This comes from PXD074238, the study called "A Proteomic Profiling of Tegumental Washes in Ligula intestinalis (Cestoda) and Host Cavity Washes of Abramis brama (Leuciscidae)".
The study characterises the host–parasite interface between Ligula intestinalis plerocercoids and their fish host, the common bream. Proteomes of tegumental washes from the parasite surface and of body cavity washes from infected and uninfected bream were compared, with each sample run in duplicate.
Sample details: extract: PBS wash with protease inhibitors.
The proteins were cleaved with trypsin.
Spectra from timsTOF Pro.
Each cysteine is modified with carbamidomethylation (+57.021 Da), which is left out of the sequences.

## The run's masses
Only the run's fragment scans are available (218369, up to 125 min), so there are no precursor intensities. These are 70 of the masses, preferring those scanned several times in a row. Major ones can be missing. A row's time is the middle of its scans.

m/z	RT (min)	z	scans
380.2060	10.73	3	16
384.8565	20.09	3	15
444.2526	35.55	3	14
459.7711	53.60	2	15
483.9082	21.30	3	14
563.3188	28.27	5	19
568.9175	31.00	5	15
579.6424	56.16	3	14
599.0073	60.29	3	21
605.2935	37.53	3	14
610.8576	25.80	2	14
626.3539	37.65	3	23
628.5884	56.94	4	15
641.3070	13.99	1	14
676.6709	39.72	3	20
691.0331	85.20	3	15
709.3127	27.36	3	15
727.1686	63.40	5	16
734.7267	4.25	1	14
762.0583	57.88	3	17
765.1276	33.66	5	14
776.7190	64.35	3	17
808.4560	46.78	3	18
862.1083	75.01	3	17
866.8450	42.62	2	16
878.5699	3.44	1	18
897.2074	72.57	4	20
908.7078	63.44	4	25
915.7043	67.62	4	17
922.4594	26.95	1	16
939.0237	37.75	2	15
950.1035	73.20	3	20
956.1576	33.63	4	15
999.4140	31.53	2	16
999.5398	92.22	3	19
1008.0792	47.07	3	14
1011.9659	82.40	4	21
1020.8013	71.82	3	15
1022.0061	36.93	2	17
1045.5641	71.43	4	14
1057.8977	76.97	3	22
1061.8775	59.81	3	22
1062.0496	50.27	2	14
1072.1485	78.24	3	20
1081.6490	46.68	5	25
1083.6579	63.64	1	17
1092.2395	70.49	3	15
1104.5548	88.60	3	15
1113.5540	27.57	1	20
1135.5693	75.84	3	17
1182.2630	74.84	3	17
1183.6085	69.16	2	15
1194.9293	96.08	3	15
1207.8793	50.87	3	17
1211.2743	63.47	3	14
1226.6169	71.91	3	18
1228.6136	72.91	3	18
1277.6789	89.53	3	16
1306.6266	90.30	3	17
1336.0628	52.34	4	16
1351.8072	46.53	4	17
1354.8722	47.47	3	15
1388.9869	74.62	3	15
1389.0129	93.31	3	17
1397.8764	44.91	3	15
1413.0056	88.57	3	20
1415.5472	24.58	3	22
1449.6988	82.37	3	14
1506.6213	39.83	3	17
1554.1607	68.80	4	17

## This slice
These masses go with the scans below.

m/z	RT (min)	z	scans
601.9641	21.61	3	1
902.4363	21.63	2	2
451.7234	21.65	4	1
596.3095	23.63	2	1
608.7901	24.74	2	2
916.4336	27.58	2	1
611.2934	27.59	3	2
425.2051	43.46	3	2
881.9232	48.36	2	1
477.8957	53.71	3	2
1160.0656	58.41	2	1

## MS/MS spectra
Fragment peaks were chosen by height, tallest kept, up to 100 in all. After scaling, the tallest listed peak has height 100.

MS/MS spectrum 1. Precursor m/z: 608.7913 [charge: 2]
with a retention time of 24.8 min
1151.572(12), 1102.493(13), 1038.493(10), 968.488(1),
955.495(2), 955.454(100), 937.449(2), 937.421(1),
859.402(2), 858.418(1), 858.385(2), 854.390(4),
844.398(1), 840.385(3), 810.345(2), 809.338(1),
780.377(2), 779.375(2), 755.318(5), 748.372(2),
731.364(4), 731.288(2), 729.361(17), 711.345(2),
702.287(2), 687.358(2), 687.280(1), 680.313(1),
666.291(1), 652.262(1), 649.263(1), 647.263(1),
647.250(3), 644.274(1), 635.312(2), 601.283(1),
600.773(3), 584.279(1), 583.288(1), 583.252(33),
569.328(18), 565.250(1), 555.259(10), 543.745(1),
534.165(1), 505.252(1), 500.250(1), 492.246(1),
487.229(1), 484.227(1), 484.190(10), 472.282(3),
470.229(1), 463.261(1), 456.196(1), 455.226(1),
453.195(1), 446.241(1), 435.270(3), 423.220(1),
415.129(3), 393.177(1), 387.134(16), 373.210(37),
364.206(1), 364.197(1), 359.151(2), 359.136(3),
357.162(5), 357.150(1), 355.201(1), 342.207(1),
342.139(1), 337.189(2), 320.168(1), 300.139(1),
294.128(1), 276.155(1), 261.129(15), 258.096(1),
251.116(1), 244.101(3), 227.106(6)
Peak identities: nothing assigned
Top candidate: no peptide assigned

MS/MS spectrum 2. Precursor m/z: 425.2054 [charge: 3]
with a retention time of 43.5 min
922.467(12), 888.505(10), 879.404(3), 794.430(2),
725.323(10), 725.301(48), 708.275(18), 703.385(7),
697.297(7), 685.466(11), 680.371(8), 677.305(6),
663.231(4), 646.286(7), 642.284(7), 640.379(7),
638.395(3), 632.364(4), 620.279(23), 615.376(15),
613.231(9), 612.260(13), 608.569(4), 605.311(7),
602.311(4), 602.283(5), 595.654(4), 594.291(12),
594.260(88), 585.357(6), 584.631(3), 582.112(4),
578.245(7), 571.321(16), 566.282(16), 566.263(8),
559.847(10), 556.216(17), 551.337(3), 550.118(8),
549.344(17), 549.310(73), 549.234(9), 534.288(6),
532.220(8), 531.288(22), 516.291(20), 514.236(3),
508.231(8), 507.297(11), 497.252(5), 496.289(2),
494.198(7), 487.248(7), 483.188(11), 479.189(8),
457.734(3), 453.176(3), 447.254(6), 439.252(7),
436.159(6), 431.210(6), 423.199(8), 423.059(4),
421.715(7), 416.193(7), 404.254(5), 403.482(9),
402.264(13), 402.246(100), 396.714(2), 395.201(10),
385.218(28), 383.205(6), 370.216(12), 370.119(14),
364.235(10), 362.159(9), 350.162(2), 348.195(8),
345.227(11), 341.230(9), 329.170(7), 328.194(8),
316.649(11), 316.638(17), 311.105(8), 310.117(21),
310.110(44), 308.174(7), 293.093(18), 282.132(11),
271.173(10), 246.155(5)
Peak identities: 402.25 y4; 594.26 b6; 549.31 y5; 725.30 b7; 385.22 y4-NH3; 310.12 b3; 293.09 b3-NH3; 708.28 b7-NH3; 345.23 y3; 271.17 y2-NH3; 328.19 y3-NH3; 423.20 b4; 308.17 int. GHI; 416.19 int. IGNM
Top candidate: N(+0.98)GHIGNMFGGLR 95%

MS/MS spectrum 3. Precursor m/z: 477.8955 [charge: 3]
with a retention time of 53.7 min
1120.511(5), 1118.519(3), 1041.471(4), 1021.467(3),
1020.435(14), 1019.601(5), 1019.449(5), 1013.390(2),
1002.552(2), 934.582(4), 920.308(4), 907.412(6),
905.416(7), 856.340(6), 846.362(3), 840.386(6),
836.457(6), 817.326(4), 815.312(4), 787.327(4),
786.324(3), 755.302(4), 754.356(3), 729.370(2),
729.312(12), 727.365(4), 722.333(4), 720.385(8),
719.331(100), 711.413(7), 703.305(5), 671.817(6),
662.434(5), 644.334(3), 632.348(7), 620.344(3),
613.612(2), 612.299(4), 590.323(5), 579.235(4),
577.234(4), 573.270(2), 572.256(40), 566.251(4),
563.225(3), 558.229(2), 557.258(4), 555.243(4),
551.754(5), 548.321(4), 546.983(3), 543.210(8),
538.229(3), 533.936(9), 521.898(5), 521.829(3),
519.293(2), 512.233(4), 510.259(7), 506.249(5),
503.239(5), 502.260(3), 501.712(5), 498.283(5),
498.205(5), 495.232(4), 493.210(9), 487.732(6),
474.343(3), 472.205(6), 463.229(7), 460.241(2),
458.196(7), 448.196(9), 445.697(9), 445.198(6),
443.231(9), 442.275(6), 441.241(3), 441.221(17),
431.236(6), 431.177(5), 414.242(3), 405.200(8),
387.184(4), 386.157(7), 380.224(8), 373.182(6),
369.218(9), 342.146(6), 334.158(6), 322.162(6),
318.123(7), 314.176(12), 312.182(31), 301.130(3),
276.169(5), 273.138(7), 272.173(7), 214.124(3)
Peak identities: 719.33 y5; 572.26 y4; 312.18 y2; 441.22 y3; 314.18 b3; 448.20 int. NWF; 510.26 b5-NH3; 905.42 y6; 671.82 y10-H2O^2+; 1019.45 y7; 1120.51 b9; 501.71 y7-NH3^2+; 555.24 y4-NH3; 579.24 int. NWFM; 1118.52 y8
Top candidate: AELVNWFMEHR 99%

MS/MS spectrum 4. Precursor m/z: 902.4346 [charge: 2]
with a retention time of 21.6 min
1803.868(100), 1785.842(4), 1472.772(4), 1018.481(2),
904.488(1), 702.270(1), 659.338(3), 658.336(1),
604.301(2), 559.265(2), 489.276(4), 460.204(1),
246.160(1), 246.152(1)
Peak identities: 1803.87 precursor; 1472.77 y13; 489.28 y4; 1018.48 y9; 604.30 y5; 246.16 y2
Top candidate: SEDNIVKDDLADKDAR 90%

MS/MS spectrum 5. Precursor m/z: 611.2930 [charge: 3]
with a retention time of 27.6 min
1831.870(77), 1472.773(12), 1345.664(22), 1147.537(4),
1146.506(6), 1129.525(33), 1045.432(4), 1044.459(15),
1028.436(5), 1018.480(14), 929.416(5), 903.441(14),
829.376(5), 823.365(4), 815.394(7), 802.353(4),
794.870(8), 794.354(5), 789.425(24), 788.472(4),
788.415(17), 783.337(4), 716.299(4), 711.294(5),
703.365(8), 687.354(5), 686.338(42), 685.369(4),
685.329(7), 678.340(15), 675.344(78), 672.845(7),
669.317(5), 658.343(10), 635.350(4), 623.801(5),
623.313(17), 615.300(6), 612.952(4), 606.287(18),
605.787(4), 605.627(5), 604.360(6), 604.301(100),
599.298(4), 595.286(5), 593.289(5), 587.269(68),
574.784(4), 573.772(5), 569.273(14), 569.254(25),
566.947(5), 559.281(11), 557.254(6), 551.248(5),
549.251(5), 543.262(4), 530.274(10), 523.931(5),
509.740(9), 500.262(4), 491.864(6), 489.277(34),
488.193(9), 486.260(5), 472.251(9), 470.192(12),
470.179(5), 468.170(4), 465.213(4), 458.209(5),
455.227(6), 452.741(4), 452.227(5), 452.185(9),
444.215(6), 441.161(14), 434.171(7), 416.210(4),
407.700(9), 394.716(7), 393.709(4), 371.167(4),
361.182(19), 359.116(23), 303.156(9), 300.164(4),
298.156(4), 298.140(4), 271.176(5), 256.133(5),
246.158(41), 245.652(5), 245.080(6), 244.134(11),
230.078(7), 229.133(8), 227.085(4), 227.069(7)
Against scan 4, this peptide measures about 28.00 Da heavier. The peaks in common include that scan's y2, y4, y5, y9 and y13.
Peak identities: 604.30 y5; 675.34 y6; 1831.87 precursor; 587.27 y5-NH3; 246.16 y2; 489.28 y4; 361.18 y3; 606.29 b11-NH3^2+; 788.42 y7; 623.31 y11^2+; 1044.46 b9; 1018.48 y9; 903.44 y8; 1472.77 y13; 472.25 y4-NH3; 509.74 y9^2+; 407.70 b7^2+; 229.13 y2-NH3; 227.07 b2-H2O; 394.72 y7^2+; 230.08 int. DN; 245.08 b2; 452.23 y8^2+; 829.38 b15^2+; 605.63 precursor-NH3^3+; 929.42 b8; 605.79 b11-H2O^2+; 465.21 b8^2+
Top candidate: (+27.99)-SEDNIVKDDLADKDAR 85%

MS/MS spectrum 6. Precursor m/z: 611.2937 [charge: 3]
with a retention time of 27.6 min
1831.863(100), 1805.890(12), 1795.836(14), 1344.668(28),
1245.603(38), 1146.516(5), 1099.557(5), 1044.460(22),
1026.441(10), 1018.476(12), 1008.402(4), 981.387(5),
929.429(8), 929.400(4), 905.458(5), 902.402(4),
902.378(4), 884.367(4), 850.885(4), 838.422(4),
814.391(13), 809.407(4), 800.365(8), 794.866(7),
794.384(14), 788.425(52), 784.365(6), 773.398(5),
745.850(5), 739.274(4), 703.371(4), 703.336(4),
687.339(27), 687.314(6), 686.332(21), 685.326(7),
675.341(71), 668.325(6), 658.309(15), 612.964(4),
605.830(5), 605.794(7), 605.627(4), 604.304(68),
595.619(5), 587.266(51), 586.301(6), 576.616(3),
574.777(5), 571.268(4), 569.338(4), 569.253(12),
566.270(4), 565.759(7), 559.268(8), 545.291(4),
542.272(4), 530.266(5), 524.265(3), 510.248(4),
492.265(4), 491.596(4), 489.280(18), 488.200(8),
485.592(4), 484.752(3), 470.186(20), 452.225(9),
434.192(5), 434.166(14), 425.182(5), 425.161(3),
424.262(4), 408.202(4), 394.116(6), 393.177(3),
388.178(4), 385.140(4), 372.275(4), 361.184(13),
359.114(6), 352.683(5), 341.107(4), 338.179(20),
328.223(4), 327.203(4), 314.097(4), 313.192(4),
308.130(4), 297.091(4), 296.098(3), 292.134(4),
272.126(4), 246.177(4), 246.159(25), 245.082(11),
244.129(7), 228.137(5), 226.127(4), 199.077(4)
The same precursor as scan 5 and at about the same time. The peaks in common include that scan's y2, y3, y4, y5, y6, y7, y8^2+ and y9.
Peak identities: 1831.86 precursor; 675.34 y6; 604.30 y5; 788.43 y7; 246.16 y2; 1044.46 b9; 338.18 y6^2+; 489.28 y4; 658.31 y6-NH3; 361.18 y3; 814.39 b7; 1018.48 y9; 1026.44 b9-H2O; 452.23 y8^2+; 929.43 b8; 605.79 b11-H2O^2+; 586.30 y5-H2O; 491.60 y13^3+; 327.20 int. NIV; 605.63 precursor-NH3^3+
Top candidate: (+27.99)-SEDNIVKDDLADKDAR 85%

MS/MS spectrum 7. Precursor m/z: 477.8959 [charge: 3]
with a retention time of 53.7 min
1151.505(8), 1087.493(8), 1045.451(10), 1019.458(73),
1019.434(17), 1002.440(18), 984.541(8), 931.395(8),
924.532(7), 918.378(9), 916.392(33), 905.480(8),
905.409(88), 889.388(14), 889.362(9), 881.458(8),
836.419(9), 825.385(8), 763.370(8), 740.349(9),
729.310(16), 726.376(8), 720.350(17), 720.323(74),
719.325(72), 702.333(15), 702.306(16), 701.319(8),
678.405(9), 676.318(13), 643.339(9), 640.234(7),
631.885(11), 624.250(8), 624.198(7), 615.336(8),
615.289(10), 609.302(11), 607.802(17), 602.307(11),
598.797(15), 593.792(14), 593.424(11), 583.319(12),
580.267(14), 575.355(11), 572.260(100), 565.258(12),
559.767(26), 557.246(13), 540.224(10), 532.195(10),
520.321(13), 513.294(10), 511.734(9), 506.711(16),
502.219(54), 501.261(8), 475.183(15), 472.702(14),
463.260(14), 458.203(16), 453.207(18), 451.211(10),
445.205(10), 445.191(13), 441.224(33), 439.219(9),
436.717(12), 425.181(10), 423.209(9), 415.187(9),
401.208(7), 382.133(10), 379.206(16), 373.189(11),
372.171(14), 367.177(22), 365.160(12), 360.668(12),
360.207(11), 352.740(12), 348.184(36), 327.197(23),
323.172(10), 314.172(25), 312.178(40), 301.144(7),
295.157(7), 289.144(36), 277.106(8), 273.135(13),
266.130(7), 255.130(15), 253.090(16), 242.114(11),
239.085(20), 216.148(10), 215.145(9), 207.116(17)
Same precursor as scan 3 and at about the same time. Shared peaks include scan 3's b3, y2, y3, y4, y5, y6 and y7.
Peak identities: 572.26 y4; 905.41 y6; 1019.46 y7; 719.33 y5; 312.18 y2; 441.22 y3; 559.77 y8^2+; 314.17 b3; 1002.44 y7-NH3; 453.21 y6^2+; 607.80 y9-NH3^2+; 702.31 y5-NH3; 423.21 y3-H2O; 701.32 y5-H2O; 295.16 y2-NH3
Top candidate: AELVNWFMEHR 99%

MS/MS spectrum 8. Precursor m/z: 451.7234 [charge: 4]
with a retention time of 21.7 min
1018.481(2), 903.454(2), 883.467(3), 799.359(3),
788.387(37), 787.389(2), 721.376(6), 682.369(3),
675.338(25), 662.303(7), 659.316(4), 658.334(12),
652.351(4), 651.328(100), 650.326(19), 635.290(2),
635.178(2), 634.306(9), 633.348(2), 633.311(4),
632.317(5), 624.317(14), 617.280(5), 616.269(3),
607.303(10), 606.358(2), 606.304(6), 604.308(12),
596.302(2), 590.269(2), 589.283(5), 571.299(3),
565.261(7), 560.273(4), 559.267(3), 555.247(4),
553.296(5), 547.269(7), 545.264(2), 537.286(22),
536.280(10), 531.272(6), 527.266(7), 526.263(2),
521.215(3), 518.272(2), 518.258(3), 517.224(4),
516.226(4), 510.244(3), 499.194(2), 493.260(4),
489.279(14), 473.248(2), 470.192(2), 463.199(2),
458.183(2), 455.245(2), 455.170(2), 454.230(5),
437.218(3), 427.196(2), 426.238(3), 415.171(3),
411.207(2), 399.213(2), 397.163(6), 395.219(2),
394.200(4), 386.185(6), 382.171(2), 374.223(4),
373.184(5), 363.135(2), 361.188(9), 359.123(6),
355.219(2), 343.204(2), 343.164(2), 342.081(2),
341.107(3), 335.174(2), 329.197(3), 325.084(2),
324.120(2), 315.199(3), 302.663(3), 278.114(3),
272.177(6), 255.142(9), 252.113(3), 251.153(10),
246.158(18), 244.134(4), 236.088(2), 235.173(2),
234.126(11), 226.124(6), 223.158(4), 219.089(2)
The same neutral mass as scan 4, at another charge and at about the same time. Recurring here: scan 4's y2, y4, y5 and y9.
Peak identities: 675.34 y6; 246.16 y2; 489.28 y4; 604.31 y5; 361.19 y3; 565.26 b10^2+; 903.45 y8; 1018.48 y9
Top candidate: SEDNIVKDDLADKDAR 90%

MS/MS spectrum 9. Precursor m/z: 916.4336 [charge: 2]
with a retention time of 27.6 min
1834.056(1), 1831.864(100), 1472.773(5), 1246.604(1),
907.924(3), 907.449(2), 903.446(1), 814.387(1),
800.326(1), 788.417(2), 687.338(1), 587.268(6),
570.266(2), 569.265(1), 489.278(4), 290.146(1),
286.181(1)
Peak identities: 1831.86 precursor; 587.27 y5-NH3; 1472.77 y13; 489.28 y4; 907.92 precursor-NH3^2+; 788.42 y7; 570.27 b10-H2O^2+; 814.39 b7; 903.45 y8
Top candidate: (+27.99)-SEDNIVKDDLADKDAR 35%

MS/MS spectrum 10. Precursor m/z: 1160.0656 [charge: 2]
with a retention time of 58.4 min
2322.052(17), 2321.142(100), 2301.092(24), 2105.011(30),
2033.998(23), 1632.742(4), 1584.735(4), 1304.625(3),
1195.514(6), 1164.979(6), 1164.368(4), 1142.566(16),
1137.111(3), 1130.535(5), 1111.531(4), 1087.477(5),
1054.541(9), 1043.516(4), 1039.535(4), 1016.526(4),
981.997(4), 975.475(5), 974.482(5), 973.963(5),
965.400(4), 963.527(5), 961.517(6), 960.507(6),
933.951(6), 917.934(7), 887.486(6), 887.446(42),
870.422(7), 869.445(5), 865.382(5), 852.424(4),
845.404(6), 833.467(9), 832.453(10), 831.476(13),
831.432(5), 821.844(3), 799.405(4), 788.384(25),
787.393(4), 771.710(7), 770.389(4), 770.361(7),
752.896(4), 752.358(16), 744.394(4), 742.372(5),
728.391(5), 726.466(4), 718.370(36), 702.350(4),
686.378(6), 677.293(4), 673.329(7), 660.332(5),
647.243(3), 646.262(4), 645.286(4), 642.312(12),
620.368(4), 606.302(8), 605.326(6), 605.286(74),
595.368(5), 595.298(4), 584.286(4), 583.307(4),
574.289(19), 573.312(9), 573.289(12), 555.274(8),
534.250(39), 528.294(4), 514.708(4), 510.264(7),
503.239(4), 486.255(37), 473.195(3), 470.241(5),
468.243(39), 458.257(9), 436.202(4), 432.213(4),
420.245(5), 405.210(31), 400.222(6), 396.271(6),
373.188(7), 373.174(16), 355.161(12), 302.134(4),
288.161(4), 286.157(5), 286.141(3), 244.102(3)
Peak identities: 605.29 y5; 887.45 b9; 534.25 y4; 468.24 b5-H2O; 486.26 b5; 718.37 y6; 405.21 y3; 2105.01 y19; 788.38 b8; 2034.00 y18; 373.17 b4; 642.31 b7-H2O; 573.29 b6; 355.16 b4-H2O; 555.27 b6-H2O; 870.42 b9-NH3; 770.36 b8-H2O; 960.51 y8; 961.52 y8 isotope; 1130.54 b11; 660.33 b7; 869.45 b9-H2O; 595.30 y10^2+; 1584.74 b15-NH3; 1304.63 y11; 286.14 b3; 473.20 int. QDTQ
Top candidate: DVASLSSQVQDTQELLAEETR 99%

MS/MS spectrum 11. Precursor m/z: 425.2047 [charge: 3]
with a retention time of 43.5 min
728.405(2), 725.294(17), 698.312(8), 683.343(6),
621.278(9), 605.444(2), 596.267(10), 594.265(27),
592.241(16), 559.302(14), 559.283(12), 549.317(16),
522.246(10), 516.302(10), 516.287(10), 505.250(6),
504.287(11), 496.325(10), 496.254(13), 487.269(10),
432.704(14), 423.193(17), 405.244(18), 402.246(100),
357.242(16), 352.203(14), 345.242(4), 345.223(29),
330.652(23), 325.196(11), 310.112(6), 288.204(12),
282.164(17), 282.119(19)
Same precursor as scan 2 and at about the same time. The peaks in common include scan 2's b3, b4, b6, b7, y3, y4 and y5.
Peak identities: 402.25 y4; 345.22 y3; 594.27 b6; 282.12 a3; 725.29 b7; 423.19 b4; 549.32 y5; 288.20 y2; 310.11 b3
Top candidate: N(+0.98)GHIGNMFGGLR 95%

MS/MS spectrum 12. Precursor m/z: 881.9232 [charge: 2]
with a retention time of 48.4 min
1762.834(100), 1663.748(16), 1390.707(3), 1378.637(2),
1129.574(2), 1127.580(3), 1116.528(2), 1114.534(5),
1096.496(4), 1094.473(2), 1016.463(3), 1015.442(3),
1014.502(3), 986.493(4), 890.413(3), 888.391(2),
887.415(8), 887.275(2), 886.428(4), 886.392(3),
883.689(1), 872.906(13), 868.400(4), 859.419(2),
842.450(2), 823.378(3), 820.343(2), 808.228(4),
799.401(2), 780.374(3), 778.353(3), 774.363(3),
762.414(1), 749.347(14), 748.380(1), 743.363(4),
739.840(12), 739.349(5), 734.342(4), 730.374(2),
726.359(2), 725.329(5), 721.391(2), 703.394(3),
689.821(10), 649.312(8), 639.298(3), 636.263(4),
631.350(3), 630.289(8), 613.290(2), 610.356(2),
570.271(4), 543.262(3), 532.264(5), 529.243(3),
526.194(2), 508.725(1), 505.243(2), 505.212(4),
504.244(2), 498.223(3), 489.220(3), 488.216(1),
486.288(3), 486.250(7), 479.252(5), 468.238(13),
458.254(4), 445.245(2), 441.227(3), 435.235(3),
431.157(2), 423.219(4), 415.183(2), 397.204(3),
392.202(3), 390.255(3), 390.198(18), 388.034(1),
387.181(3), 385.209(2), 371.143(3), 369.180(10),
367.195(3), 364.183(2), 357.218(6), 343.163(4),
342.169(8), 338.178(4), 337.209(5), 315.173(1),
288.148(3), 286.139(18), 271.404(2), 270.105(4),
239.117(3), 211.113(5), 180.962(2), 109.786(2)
Peak identities: 1762.83 precursor; 390.20 y4; 286.14 b3; 1663.75 y15; 749.35 y7; 872.91 precursor-H2O^2+; 468.24 b5-H2O; 689.82 y12^2+; 630.29 y11-H2O^2+; 649.31 b6; 486.25 b5; 1114.53 y10; 739.35 y13^2+; 868.40 y8-H2O; 636.26 y6; 1096.50 y10-H2O; 986.49 a9; 886.39 y8; 823.38 y15-H2O^2+; 1127.58 b10; 529.24 int. YVEH; 367.20 b4-H2O; 1015.44 y9; 639.30 y11^2+; 1014.50 b9; 730.37 b7-H2O; 859.42 b8-H2O; 1378.64 y12; 364.18 int. VTY; 385.21 b4; 748.38 b7
Top candidate: VGEVTYVEHLMDGEGK 99%

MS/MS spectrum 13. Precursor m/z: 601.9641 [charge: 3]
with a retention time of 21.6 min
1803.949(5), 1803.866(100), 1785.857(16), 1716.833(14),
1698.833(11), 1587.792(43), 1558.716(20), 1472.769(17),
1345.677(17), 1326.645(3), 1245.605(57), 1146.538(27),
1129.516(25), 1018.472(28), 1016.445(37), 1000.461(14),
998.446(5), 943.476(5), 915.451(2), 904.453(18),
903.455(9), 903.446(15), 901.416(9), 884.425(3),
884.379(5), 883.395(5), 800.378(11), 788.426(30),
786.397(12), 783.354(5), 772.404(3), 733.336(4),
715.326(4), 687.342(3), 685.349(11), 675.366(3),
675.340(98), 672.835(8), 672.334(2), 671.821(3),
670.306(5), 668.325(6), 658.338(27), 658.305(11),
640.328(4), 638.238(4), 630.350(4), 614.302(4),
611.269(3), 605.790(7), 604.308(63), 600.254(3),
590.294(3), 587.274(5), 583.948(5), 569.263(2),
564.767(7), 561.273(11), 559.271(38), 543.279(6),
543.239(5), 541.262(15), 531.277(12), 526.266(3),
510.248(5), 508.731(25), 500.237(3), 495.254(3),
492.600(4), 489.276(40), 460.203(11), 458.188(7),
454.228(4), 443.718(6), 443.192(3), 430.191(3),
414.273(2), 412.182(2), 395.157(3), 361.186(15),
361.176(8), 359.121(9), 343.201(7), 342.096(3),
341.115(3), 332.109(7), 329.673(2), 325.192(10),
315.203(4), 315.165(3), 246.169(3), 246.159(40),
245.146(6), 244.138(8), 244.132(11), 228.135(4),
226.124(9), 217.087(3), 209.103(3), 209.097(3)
Same neutral mass as scan 8, at another charge and at about the same time. The peaks in common include that scan's y2, y3, y4, y5, y6, y8 and y9.
Peak identities: 1803.87 precursor; 675.34 y6; 604.31 y5; 1587.79 y14; 489.28 y4; 246.16 y2; 1016.45 b9; 788.43 y7; 1018.47 y9; 508.73 b9^2+; 1129.52 b10; 1558.72 b14; 1472.77 y13; 361.19 y3; 1000.46 y9-H2O; 1716.83 y15; 786.40 b7; 1698.83 y15-H2O; 658.31 b6; 903.46 y8; 359.12 int. EDN; 901.42 b8; 332.11 b3; 245.15 y4^2+; 443.72 y8-NH3^2+; 587.27 y5-NH3; 998.45 b9-H2O; 228.14 int. NI; 430.19 int. ADKD; 315.17 int. ADK
Top candidate: SEDNIVKDDLADKDAR 99%

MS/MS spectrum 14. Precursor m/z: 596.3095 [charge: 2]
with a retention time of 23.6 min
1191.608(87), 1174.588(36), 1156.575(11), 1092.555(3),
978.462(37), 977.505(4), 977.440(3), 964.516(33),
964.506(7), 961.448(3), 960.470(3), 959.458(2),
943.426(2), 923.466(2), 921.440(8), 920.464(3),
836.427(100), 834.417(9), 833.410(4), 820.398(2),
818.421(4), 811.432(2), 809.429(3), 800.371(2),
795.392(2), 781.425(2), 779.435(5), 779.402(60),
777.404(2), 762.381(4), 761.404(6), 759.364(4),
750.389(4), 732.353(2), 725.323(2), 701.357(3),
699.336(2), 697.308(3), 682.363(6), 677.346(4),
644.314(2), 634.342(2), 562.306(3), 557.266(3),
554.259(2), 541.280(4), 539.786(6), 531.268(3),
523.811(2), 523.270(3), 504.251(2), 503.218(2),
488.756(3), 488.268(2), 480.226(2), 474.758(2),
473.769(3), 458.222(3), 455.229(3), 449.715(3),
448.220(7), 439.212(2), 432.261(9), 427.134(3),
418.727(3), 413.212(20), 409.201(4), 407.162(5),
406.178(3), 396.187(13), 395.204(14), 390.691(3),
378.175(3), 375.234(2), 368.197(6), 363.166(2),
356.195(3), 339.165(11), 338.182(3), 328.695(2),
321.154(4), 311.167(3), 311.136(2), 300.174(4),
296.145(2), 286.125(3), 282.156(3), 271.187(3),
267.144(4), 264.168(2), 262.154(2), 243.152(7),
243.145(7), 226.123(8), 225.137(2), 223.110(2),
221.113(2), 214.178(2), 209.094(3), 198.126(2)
Peak identities: 836.43 y8; 1191.61 precursor; 779.40 y7; 964.52 y9; 413.21 b4; 395.20 b4-H2O; 396.19 b4-NH3; 339.17 b3-NH3; 432.26 y4; 243.15 int. NK; 682.36 y6; 539.79 y10^2+; 761.40 y7-H2O; 409.20 b8^2+; 762.38 y7-NH3; 818.42 y8-H2O; 338.18 b3-H2O; 356.20 b3; 531.27 y10-NH3^2+; 375.23 y3; 262.15 y2; 800.37 b8-NH3
Top candidate: (+42.01)-ANKGPSYGLSR 99%

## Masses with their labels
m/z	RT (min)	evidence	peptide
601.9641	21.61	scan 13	SEDNIVKDDLADKDAR
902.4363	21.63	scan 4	SEDNIVKDDLADKDAR
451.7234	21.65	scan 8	SEDNIVKDDLADKDAR
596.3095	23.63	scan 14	(+42.01)-ANKGPSYGLSR
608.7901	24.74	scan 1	unlabelled
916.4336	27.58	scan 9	(+27.99)-SEDNIVKDDLADKDAR (only a guess)
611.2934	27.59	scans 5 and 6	(+27.99)-SEDNIVKDDLADKDAR
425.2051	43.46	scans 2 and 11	N(+0.98)GHIGNMFGGLR
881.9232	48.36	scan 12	VGEVTYVEHLMDGEGK
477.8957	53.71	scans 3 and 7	AELVNWFMEHR
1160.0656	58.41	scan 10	DVASLSSQVQDTQELLAEETR